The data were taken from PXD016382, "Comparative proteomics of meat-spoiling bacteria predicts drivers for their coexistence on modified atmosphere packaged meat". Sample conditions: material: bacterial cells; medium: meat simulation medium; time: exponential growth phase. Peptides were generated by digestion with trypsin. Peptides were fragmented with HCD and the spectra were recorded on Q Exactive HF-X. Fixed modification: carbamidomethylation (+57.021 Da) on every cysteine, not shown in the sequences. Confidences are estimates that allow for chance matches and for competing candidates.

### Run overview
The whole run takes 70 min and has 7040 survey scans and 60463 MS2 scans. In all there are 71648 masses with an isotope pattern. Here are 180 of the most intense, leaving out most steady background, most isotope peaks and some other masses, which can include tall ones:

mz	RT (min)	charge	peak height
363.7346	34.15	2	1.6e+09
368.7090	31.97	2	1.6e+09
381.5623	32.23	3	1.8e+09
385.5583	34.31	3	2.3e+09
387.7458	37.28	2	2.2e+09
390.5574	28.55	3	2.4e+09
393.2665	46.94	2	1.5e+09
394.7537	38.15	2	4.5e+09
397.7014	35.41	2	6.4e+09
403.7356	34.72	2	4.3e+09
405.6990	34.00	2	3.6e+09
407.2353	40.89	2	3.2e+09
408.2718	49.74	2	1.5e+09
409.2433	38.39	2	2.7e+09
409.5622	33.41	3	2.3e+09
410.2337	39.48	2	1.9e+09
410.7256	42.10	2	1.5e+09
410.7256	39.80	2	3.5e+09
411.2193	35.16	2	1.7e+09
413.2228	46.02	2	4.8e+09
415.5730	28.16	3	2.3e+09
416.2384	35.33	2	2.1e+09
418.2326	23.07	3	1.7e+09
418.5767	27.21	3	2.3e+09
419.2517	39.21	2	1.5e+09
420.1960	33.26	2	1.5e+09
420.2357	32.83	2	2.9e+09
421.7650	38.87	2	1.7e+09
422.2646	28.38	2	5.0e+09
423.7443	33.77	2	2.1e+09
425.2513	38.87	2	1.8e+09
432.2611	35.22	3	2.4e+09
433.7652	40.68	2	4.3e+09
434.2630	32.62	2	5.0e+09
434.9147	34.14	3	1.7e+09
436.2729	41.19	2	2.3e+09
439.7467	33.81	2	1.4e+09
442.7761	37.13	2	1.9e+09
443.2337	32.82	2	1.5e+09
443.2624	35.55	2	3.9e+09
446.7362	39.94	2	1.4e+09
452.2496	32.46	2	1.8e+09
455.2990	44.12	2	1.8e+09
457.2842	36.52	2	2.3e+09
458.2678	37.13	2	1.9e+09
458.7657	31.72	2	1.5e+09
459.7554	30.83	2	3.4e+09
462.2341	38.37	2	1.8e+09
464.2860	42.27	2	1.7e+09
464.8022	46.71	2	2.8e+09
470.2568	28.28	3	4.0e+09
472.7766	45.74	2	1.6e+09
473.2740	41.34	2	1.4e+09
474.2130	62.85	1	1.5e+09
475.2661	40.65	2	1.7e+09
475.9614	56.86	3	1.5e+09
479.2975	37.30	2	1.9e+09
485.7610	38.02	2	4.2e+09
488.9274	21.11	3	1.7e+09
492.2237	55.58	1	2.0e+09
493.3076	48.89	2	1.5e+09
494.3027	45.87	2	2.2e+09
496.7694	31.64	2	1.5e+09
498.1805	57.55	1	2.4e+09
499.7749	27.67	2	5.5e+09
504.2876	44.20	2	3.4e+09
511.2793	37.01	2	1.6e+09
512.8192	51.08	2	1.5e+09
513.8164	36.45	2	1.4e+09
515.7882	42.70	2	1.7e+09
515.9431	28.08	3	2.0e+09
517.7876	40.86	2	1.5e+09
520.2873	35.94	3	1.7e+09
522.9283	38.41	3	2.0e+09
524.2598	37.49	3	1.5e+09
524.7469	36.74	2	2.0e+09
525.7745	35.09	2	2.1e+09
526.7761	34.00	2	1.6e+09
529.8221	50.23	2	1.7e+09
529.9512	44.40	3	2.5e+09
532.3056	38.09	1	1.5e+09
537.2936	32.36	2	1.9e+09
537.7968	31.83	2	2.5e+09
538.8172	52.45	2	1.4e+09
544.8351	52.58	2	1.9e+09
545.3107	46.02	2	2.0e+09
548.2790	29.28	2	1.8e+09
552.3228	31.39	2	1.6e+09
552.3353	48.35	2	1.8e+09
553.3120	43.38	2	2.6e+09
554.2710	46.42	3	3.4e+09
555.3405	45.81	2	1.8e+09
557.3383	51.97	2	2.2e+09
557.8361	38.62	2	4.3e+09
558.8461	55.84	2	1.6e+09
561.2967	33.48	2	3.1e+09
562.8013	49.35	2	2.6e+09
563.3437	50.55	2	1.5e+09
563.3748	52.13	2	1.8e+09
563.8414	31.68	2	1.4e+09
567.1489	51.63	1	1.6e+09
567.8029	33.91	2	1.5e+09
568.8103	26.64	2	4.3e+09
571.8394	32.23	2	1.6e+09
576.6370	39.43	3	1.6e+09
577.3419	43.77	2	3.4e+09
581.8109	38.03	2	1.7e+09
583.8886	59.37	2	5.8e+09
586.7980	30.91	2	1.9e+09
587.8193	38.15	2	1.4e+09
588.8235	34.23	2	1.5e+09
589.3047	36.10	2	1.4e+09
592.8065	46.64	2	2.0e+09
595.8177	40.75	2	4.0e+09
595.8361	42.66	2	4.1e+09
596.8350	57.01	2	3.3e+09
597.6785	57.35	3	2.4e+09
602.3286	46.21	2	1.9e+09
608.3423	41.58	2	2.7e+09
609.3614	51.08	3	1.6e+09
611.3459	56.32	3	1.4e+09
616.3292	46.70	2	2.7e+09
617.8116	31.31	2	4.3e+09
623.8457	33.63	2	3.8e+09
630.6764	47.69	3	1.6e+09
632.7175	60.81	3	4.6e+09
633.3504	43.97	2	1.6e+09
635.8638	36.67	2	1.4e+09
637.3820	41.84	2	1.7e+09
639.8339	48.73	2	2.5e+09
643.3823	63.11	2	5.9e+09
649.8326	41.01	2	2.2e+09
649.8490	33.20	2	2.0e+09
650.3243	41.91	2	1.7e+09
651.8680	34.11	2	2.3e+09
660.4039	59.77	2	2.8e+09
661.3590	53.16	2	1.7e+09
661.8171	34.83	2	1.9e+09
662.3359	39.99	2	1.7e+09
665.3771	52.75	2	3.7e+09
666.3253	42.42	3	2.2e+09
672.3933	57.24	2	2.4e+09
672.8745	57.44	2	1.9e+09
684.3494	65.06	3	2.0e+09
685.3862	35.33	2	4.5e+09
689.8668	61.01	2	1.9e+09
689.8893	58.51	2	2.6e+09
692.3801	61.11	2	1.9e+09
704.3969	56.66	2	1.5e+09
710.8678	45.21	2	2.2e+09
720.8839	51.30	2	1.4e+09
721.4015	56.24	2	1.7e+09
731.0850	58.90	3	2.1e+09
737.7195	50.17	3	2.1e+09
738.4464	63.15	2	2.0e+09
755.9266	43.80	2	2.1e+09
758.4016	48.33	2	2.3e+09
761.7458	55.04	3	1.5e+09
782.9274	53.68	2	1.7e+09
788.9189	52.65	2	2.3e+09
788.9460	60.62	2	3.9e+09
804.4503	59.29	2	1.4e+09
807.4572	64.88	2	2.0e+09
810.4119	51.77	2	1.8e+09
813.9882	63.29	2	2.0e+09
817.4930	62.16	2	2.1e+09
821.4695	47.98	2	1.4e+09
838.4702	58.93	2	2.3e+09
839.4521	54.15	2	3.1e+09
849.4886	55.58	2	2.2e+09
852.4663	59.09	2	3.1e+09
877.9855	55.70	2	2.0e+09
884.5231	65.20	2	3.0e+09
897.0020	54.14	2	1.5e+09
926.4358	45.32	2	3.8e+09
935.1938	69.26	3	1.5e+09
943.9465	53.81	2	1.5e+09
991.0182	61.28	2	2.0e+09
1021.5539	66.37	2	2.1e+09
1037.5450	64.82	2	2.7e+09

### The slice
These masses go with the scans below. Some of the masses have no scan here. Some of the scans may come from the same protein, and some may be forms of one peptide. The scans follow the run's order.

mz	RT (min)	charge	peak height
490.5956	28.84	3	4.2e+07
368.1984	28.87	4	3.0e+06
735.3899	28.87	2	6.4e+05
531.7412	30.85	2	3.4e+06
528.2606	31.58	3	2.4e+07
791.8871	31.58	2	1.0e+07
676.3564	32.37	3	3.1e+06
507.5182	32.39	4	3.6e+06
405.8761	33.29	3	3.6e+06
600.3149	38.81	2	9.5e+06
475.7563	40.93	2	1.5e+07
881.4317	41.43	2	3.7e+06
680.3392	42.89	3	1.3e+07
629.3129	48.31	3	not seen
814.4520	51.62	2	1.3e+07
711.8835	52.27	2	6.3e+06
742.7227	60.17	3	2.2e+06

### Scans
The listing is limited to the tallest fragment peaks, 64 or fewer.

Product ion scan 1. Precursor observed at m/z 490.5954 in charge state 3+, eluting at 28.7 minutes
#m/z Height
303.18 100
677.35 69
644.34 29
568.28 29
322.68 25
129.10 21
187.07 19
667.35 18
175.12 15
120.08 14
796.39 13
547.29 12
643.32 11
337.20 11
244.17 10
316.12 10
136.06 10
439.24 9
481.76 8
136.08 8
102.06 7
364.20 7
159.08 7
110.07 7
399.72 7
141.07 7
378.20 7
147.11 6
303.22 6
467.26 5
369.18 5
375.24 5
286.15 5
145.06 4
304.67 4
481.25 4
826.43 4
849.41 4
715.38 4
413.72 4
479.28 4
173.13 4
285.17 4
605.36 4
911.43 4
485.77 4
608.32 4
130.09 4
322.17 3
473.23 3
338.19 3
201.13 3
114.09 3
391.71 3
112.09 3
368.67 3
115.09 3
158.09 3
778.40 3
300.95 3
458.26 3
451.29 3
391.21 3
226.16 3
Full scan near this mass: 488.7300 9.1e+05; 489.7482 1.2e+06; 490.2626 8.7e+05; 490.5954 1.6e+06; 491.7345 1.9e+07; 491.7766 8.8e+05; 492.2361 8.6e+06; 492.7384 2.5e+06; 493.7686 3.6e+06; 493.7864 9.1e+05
Peptide call: KVNHEFAPGDTVR [near certain, 99%]
Protein: Endonuclease MutS2 (mutSB, A0A1D2L830)
Fragment assignments: 175.12 = y1+, 375.24 = y3+, 547.29 = y5+, 644.34 = y6+, 322.68 = y6++, 715.38 = y7+, 479.28 = b4+, 608.32 = b5+, 304.67 = b5++, 378.20 = b6++, 826.43 = b7+, 413.72 = b7++, 158.09 = y1-NH3+, 481.76 = b9-H2O++, 102.06 = E immonium, 110.07 = H immonium, 112.09 = R-NH3 immonium, 120.08 = F immonium

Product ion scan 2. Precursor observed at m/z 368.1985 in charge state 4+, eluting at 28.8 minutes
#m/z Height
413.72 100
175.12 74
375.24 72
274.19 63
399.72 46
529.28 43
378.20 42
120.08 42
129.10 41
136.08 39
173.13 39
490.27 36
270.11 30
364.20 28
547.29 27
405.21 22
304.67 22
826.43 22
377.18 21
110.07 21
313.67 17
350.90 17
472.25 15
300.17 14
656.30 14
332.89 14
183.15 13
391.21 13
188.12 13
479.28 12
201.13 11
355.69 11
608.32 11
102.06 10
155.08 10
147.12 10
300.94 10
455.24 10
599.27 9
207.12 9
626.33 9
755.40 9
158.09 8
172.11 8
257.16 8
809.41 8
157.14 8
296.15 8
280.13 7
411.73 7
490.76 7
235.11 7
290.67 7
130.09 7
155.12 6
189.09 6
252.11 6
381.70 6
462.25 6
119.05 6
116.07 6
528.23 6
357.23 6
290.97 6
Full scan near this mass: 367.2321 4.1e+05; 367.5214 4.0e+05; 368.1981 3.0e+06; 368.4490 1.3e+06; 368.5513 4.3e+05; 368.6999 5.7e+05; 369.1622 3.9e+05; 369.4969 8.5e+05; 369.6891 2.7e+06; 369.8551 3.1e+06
Same neutral mass as scan 1, in a different charge state and at about the same time. Recurring here: scan 1's b5+, b5++, b6++, b7+, b7++, y1+, y3+ and y5+.
Peptide call: KVNHEFAPGDTVR [near certain, 99%]
Protein: Endonuclease MutS2 (mutSB, A0A1D2L830)
Fragment assignments: 175.12 = y1+, 274.19 = y2+, 375.24 = y3+, 188.12 = y3++, 490.27 = y4+, 547.29 = y5+, 479.28 = b4+, 608.32 = b5+, 304.67 = b5++, 755.40 = b6+, 378.20 = b6++, 826.43 = b7+, 413.72 = b7++, 490.76 = b9++, 158.09 = y1-NH3+, 257.16 = y2-NH3+, 357.23 = y3-H2O+, 472.25 = y4-H2O+, 529.28 = y5-H2O+, 626.33 = y6-H2O+, 313.67 = y6-H2O++, 462.25 = b4-NH3+, 296.15 = b5-NH3++, 809.41 = b7-NH3+, 405.21 = b7-NH3++, 155.08 = internal PG, 173.13 = internal TV-CO, 201.13 = internal TV, 252.11 = internal NH, 270.11 = internal PGD, 528.23 = internal NHEF, 102.06 = E immonium, 110.07 = H immonium, 120.08 = F immonium

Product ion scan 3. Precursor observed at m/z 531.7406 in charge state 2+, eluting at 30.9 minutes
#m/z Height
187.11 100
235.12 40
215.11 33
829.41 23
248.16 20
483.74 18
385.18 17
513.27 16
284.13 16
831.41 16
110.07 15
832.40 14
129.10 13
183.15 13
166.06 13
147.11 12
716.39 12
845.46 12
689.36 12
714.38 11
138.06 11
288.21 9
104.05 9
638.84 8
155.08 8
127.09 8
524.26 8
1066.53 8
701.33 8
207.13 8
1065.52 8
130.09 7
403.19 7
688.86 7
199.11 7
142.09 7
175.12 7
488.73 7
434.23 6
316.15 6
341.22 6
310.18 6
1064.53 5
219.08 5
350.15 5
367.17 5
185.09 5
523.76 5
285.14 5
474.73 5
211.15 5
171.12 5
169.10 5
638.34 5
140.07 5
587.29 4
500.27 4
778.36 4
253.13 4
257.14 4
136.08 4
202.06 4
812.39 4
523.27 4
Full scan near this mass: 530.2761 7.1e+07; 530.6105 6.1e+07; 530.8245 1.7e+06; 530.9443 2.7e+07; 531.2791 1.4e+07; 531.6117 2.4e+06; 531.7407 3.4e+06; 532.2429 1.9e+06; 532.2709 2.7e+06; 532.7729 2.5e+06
Peptide call: ETMNNYYK [very likely, 90%]
Protein: Phospholipase (CNY62_07680, A0A1D2KBV0)
Fragment assignments: 147.11 = y1+, 310.18 = y2+, 587.29 = y4+, 701.33 = y5+, 130.09 = y1-NH3+, 104.05 = M immonium, 136.08 = Y immonium

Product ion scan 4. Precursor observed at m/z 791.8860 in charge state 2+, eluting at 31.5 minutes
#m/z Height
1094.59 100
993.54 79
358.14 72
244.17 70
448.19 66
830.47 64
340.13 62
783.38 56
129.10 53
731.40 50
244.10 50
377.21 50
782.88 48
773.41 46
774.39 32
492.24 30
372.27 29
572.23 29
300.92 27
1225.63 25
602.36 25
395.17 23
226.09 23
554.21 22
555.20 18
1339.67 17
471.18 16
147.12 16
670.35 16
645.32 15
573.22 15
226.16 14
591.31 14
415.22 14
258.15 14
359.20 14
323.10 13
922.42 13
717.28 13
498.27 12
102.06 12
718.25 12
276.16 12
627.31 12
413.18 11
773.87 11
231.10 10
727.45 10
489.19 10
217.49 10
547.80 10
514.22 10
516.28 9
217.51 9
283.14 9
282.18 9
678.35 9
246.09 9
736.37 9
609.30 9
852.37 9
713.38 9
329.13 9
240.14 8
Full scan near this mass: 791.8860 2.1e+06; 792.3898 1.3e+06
Peptide call: ENNMTYVETEKPK [near certain, 99%]
Protein: Endonuclease MutS2 (mutSB, A0A1D2L830)
Fragment assignments: 147.12 = y1+, 244.17 = y2+, 372.27 = y3+, 602.36 = y5+, 731.40 = y6+, 830.47 = y7+, 993.54 = y8+, 1094.59 = y9+, 547.80 = y9++, 1225.63 = y10+, 1339.67 = y11+, 670.35 = y11++, 244.10 = b2+, 358.14 = b3+, 489.19 = b4+, 852.37 = b7+, 129.10 = y1-H2O+, 226.16 = y2-H2O+, 226.09 = b2-H2O+, 340.13 = b3-H2O+, 471.18 = b4-H2O+, 572.23 = b5-H2O+, 102.06 = a1+, 782.88 = p-H2O++, 783.38 = p-NH3++, 231.10 = internal ET, 240.14 = internal EK-H2O, 246.09 = internal NM, 258.15 = internal EK, 359.20 = internal TEK

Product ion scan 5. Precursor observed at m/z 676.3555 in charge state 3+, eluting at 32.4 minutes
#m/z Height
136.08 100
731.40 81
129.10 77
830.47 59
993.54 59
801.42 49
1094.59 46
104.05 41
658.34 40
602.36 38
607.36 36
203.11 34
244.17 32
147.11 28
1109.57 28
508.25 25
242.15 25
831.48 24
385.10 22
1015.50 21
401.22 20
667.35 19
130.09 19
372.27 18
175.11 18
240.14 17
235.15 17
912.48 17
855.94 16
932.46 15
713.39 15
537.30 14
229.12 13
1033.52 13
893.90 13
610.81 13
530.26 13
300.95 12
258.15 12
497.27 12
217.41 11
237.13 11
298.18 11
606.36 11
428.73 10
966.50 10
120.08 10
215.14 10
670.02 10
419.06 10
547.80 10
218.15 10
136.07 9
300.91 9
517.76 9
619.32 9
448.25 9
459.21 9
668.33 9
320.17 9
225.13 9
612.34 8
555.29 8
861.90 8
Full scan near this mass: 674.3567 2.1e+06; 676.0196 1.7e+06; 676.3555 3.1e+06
Peptide call: TTIKENNMTYVETEKPK isolated at M+1 [near certain, 99%]
Protein: Endonuclease MutS2 (mutSB, A0A1D2L830)
Fragment assignments: 147.11 = y1+, 244.17 = y2+, 372.27 = y3+, 602.36 = y5+, 731.40 = y6+, 830.47 = y7+, 993.54 = y8+, 497.27 = y8++, 1094.59 = y9+, 547.80 = y9++, 855.94 = y14++, 912.48 = y15++, 203.11 = b2+, 801.42 = b7+, 401.22 = b7++, 932.46 = b8+, 1033.52 = b9+, 129.10 = y1-H2O+, 130.09 = y1-NH3+, 242.15 = y4-H2O++, 713.39 = y6-H2O+, 298.18 = b3-H2O+, 1015.50 = b9-H2O+, 508.25 = b9-H2O++, 175.11 = a2+, 670.02 = p-H2O+++, 215.14 = internal TI, 229.12 = internal VE, 240.14 = internal KE-H2O, 258.15 = internal KE, 104.05 = M immonium, 136.08 = Y immonium

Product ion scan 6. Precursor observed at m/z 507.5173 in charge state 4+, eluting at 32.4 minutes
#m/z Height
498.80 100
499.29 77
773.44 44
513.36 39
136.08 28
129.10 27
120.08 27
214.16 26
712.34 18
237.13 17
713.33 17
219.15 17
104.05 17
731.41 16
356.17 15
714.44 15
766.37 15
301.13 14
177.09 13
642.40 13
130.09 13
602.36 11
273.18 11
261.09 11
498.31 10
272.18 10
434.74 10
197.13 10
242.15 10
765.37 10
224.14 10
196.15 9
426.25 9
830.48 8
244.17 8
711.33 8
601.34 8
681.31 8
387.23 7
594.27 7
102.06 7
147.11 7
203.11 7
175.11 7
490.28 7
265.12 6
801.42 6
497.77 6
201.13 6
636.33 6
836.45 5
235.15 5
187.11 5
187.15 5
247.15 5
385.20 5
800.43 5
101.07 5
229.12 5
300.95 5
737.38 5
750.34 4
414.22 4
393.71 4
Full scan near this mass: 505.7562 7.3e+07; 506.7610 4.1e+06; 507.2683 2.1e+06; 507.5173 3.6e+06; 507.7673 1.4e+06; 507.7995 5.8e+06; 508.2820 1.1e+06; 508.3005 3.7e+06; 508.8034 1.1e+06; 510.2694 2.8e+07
Peptide call: TTIKENNMTYVETEKPK isolated at M+1 [very likely, 90%]
Protein: Endonuclease MutS2 (mutSB, A0A1D2L830)
Fragment assignments: 147.11 = y1+, 244.17 = y2+, 602.36 = y5+, 731.41 = y6+, 830.48 = y7+, 203.11 = b2+, 801.42 = b7+, 129.10 = y1-H2O+, 130.09 = y1-NH3+, 242.15 = y4-H2O++, 175.11 = a2+, 102.06 = E immonium, 104.05 = M immonium, 136.08 = Y immonium

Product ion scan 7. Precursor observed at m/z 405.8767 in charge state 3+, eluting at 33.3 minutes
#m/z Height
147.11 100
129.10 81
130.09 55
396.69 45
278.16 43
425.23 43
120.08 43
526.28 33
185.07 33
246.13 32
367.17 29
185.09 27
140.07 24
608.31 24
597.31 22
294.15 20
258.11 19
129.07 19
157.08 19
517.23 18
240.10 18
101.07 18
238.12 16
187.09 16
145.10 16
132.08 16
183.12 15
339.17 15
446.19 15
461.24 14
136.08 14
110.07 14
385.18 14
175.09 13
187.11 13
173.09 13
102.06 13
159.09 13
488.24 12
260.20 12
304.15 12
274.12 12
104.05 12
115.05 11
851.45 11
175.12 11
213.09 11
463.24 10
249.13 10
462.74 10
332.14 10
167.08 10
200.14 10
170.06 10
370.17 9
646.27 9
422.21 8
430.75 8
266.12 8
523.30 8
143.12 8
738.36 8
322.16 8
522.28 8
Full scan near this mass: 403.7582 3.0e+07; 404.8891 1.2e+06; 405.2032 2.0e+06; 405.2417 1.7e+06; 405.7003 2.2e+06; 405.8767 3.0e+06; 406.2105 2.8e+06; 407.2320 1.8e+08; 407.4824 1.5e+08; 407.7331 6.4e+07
Peptide call: SWQVQVGHM(+15.99)K [very likely, 90%]
Protein: Endonuclease MutS2 (mutSB, A0A1D2L830)
Fragment assignments: 147.11 = y1+, 294.15 = y2+, 488.24 = y4+, 274.12 = b2+, 130.09 = y1-NH3+, 463.24 = y8-NH3++, 246.13 = a2+, 104.05 = M immonium, 110.07 = H immonium, 159.09 = W immonium

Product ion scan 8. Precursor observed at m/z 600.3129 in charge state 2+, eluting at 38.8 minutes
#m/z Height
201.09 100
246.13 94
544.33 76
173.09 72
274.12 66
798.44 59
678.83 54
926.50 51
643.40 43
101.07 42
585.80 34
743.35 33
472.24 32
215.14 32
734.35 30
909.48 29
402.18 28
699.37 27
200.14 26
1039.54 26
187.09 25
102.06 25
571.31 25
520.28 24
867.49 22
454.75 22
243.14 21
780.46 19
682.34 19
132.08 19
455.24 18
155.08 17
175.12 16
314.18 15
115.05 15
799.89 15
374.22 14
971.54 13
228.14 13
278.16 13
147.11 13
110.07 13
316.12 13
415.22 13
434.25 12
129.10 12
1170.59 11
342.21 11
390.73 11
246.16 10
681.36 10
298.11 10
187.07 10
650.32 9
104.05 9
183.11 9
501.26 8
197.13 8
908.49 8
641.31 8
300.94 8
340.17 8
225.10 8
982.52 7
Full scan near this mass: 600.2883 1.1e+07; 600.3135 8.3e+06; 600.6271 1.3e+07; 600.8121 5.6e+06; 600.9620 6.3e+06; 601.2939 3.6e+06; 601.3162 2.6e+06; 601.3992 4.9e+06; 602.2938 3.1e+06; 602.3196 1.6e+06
Compared with scan 7, the neutral mass is about 16.00 Da lighter. Recurring here: that scan's b2+ and y1+. Shifted by that mass: that scan's y2+ to 278.16, y4+ to 472.24.
Peptide call: SWQVQVGHMK [near certain, 99%]
Protein: Endonuclease MutS2 (mutSB, A0A1D2L830)
Fragment assignments: 147.11 = y1+, 278.16 = y2+, 415.22 = y3+, 472.24 = y4+, 571.31 = y5+, 699.37 = y6+, 798.44 = y7+, 926.50 = y8+, 274.12 = b2+, 402.18 = b3+, 501.26 = b4+, 129.10 = y1-H2O+, 682.34 = y6-NH3+, 909.48 = y8-NH3+, 455.24 = y8-NH3++, 246.13 = a2+, 101.07 = Q immonium, 104.05 = M immonium, 110.07 = H immonium
Probable second peptide in the scan: AEIEGEMGDSHVGLQAR (3+), giving 175.12 = y1+, 201.09 = b2+, 246.16 = y2+, 314.18 = b3+, 374.22 = y3+, 544.33 = y5+, 643.40 = y6+, 780.46 = y7+, 867.49 = y8+, 982.52 = y9+, 1039.54 = y10+, 1170.59 = y11+

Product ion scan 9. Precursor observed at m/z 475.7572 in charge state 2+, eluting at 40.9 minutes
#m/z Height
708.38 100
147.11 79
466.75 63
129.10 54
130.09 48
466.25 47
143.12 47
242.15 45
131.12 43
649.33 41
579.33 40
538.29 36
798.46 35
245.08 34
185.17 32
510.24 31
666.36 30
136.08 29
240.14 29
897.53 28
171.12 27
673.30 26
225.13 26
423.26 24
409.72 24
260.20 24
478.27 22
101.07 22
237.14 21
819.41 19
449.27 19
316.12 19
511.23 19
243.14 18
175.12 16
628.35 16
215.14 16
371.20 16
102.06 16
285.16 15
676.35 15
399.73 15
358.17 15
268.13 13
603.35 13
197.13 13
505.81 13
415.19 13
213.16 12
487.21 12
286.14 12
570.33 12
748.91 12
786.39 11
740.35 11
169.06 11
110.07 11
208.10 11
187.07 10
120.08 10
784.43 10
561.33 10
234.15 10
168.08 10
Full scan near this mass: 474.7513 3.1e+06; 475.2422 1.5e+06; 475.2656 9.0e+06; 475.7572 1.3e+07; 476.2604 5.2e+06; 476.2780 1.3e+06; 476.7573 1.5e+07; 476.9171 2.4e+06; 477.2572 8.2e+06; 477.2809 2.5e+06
Peptide call: QGVQDYLK [near certain, 99%]
Protein: Endonuclease MutS2 (mutSB, A0A1D2L830)
Fragment assignments: 147.11 = y1+, 260.20 = y2+, 423.26 = y3+, 538.29 = y4+, 666.36 = y5+, 285.16 = b3+, 129.10 = y1-H2O+, 130.09 = y1-NH3+, 649.33 = y5-NH3+, 168.08 = b2-H2O+, 169.06 = b2-NH3+, 268.13 = b3-NH3+, 510.24 = b5-H2O+, 511.23 = b5-NH3+, 673.30 = b6-H2O+, 786.39 = b7-H2O+, 101.07 = a1+, 466.75 = p-H2O++, 136.08 = Y immonium

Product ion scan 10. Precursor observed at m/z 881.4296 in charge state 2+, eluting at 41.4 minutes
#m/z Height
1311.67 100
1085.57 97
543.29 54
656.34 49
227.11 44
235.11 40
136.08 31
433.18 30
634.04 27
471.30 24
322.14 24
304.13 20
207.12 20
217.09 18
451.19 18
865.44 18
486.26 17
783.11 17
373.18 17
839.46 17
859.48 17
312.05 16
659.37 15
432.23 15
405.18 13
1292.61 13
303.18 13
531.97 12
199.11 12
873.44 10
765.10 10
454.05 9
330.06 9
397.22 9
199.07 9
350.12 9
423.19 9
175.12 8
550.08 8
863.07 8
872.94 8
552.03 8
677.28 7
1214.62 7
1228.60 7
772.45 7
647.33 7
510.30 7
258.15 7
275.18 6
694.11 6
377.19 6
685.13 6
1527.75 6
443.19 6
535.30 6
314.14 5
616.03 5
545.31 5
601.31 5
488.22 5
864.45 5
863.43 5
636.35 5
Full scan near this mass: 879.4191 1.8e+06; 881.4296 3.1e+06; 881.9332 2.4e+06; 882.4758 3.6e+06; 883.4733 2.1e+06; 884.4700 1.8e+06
Peptide call: YASEPEPESINIEQR [near certain, 99%]
Protein: Phospholipase A2-like central domain-containing protein (BTBSAS_310003, A0A2X0RXP2)
Fragment assignments: 175.12 = y1+, 303.18 = y2+, 432.23 = y3+, 545.31 = y4+, 772.45 = y6+, 859.48 = y7+, 1085.57 = y9+, 543.29 = y9++, 1214.62 = y10+, 1311.67 = y11+, 656.34 = y11++, 1527.75 = y13+, 235.11 = b2+, 322.14 = b3+, 451.19 = b4+, 677.28 = b6+, 647.33 = y11-H2O++, 304.13 = b3-H2O+, 433.18 = b4-H2O+, 207.12 = a2+, 423.19 = a4+, 199.07 = internal SE-H2O, 199.11 = internal EP-CO, 217.09 = internal SE, 227.11 = internal EP, 314.14 = internal SEP, 443.19 = internal SEPE, 136.08 = Y immonium

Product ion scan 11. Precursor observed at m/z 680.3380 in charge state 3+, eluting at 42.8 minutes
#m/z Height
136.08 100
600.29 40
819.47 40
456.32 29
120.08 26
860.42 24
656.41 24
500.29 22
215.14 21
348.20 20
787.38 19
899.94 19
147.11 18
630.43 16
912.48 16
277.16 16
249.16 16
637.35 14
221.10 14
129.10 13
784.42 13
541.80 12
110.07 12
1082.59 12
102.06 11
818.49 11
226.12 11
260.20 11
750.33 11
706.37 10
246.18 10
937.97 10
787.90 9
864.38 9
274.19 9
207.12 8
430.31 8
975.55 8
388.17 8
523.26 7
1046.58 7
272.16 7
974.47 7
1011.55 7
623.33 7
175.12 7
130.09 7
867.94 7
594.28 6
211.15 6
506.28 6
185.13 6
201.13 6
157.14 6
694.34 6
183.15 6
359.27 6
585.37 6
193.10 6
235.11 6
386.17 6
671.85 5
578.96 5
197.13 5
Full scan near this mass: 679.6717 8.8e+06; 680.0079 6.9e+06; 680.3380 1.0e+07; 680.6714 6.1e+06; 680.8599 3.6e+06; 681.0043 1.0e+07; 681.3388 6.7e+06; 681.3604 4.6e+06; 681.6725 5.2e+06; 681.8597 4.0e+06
Peptide call: SYHYGAANEGGNGMTVAVLK [near certain, 99%]
Protein: Endonuclease MutS2 (mutSB, A0A1D2L830)
Fragment assignments: 147.11 = y1+, 260.20 = y2+, 359.27 = y3+, 430.31 = y4+, 630.43 = y6+, 818.49 = y8+, 1046.58 = y11+, 388.17 = b3+, 750.33 = b7+, 864.38 = b8+, 129.10 = y1-H2O+, 130.09 = y1-NH3+, 671.85 = y14-H2O++, 272.16 = internal TVA, 386.17 = internal AANE, 102.06 = E immonium, 110.07 = H immonium, 136.08 = Y immonium
Probable second peptide in the scan: IYAVQFHPEVR (2+), giving 175.12 = y1+, 274.19 = y2+, 277.16 = b2+, 348.20 = b3+, 500.29 = y4+, 637.35 = y5+, 784.42 = y6+, 912.48 = y7+, 1011.55 = y8+, 1082.59 = y9+

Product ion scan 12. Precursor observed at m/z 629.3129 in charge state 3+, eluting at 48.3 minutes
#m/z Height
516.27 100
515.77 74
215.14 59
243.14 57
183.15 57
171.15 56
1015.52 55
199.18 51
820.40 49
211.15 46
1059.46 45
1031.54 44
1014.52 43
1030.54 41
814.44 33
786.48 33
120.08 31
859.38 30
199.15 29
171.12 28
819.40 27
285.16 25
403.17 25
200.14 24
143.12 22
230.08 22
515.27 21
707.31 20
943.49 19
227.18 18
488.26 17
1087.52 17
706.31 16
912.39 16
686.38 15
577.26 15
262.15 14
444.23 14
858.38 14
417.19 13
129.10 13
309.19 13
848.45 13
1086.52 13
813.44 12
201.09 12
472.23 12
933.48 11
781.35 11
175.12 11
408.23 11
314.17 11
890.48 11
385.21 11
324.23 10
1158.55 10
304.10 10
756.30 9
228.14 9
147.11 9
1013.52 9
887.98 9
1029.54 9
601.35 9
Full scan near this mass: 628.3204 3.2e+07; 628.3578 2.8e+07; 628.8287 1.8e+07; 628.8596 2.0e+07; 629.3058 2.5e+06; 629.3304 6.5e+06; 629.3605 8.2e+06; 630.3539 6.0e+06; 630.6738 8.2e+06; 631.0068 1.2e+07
Peptide call: no confident match

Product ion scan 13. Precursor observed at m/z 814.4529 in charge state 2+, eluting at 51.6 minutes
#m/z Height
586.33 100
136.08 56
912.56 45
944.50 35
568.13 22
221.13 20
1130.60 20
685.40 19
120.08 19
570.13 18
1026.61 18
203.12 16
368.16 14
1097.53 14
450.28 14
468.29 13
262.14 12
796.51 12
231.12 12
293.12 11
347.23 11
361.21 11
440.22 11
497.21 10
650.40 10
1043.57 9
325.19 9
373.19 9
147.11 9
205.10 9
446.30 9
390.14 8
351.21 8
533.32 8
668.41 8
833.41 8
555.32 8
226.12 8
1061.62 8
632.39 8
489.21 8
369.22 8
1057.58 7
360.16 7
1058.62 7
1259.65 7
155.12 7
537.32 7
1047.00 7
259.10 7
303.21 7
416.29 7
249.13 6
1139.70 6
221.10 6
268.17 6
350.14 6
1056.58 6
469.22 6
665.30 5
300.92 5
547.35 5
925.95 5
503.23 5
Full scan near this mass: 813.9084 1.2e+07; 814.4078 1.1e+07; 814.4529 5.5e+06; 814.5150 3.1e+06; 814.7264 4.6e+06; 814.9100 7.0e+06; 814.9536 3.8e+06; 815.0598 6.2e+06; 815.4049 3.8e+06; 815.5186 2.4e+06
Peptide call: VMEELNPNATIIGVK [near certain, 99%]
Protein: Phospholipase (CNY62_07680, A0A1D2KBV0)
Fragment assignments: 147.11 = y1+, 303.21 = y3+, 416.29 = y4+, 912.56 = y9+, 1026.61 = y10+, 1139.70 = y11+, 231.12 = b2+, 360.16 = b3+, 489.21 = b4+, 203.12 = a2+

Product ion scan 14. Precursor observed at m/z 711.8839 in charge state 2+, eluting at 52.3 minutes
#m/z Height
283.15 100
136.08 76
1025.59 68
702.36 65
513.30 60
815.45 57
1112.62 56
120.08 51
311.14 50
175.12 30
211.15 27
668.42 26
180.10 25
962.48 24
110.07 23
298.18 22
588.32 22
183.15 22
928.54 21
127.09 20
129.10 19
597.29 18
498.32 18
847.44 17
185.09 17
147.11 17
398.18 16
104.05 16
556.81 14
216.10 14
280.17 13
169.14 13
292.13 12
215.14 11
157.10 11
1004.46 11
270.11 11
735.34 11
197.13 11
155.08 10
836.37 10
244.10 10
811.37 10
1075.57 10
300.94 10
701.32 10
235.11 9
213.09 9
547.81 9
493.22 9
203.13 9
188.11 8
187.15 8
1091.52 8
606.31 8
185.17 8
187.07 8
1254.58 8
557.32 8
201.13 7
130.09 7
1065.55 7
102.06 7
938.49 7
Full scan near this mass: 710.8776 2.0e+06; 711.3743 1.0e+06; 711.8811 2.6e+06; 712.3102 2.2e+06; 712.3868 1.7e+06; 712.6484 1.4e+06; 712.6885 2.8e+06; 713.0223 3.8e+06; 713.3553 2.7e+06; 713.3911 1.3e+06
Peptide call: YFSPLINGQLDR [near certain, 99%]
Protein: Phospholipase (CNY62_07680, A0A1D2KBV0)
Fragment assignments: 175.12 = y1+, 588.32 = y5+, 702.36 = y6+, 815.45 = y7+, 928.54 = y8+, 1025.59 = y9+, 513.30 = y9++, 1112.62 = y10+, 556.81 = y10++, 311.14 = b2+, 398.18 = b3+, 547.81 = y10-H2O++, 283.15 = a2+, 157.10 = internal SP-CO, 183.15 = internal PL-CO, 185.09 = internal SP, 211.15 = internal PL, 235.11 = internal FS, 280.17 = internal SPL-H2O, 298.18 = internal SPL, 120.08 = F immonium, 136.08 = Y immonium
Probable second peptide in the scan: GPDDEGYFYEDHISMGFR (3+), giving 155.08 = b2+, 270.11 = b3+, 597.29 = y5+, 1091.52 = y9+, 1254.58 = y10+

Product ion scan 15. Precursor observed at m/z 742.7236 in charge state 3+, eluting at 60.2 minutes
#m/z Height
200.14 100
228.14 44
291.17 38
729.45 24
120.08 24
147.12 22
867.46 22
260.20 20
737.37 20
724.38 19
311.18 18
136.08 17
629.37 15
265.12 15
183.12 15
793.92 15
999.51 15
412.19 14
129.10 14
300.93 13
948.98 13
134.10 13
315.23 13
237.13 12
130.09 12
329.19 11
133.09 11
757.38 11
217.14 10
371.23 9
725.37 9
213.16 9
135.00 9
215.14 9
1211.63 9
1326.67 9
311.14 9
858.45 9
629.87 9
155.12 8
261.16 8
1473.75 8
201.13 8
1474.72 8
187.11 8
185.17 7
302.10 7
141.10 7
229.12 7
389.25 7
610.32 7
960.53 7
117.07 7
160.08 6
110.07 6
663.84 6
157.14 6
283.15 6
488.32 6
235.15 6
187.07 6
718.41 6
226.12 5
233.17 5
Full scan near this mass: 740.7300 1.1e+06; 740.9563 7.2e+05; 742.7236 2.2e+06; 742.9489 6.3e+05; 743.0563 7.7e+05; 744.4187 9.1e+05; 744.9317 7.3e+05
Peptide call: NLTYFLFDGGHELTEVEIK isolated at M+1 [near certain, 99%]
Protein: Phospholipase (CNY62_07680, A0A1D2KBV0)
Fragment assignments: 147.12 = y1+, 260.20 = y2+, 389.25 = y3+, 488.32 = y4+, 718.41 = y6+, 960.53 = y8+, 1211.63 = y11+, 1326.67 = y12+, 663.84 = y12++, 1473.75 = y13+, 737.37 = y13++, 793.92 = y14++, 867.46 = y15++, 948.98 = y16++, 999.51 = y17++, 228.14 = b2+, 329.19 = b3+, 129.10 = y1-H2O+, 130.09 = y1-NH3+, 371.23 = y3-H2O+, 858.45 = y15-H2O++, 311.18 = b3-H2O+, 200.14 = a2+, 201.13 = internal EV-CO, 215.14 = internal LT, 229.12 = internal EV, 233.17 = internal FL-CO, 237.13 = internal TY-CO, 261.16 = internal FL, 265.12 = internal TY, 283.15 = internal YF-CO, 311.14 = internal YF, 412.19 = internal TYF, 110.07 = H immonium, 120.08 = F immonium, 136.08 = Y immonium

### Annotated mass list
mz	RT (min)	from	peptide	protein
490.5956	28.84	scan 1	KVNHEFAPGDTVR	mutSB
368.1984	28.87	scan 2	KVNHEFAPGDTVR	mutSB
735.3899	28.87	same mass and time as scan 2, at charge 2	KVNHEFAPGDTVR	mutSB
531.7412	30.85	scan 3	ETMNNYYK	Phospholipase (A0A1D2KBV0)
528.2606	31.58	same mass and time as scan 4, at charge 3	ENNMTYVETEKPK	mutSB
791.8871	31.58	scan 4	ENNMTYVETEKPK	mutSB
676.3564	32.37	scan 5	TTIKENNMTYVETEKPK isolated at M+1	mutSB
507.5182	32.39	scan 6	TTIKENNMTYVETEKPK isolated at M+1	mutSB
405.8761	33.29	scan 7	SWQVQVGHM(+15.99)K	mutSB
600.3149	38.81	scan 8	SWQVQVGHMK	mutSB
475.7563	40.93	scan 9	QGVQDYLK	mutSB
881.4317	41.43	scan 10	YASEPEPESINIEQR	Phospholipase A2-like central domain-containing protein (A0A2X0RXP2)
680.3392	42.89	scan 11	SYHYGAANEGGNGMTVAVLK	mutSB
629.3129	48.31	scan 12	unknown	-
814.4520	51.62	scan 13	VMEELNPNATIIGVK	Phospholipase (A0A1D2KBV0)
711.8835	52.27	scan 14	YFSPLINGQLDR	Phospholipase (A0A1D2KBV0)
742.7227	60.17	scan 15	NLTYFLFDGGHELTEVEIK isolated at M+1	Phospholipase (A0A1D2KBV0)

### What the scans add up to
- Scans 1, 2, 4, 5, 6, 7, 8, 9 and 11: 6 peptides of Endonuclease MutS2 (mutSB, A0A1D2L830). These scans cover residues 635-647, 665-691, 751-758 and 765-784 of its 784 residues.
- Scans 3, 13, 14 and 15: 4 peptides of Phospholipase (CNY62_07680, A0A1D2KBV0). These scans cover residues 30-44, 55-66 and 157-183 of its 189 residues.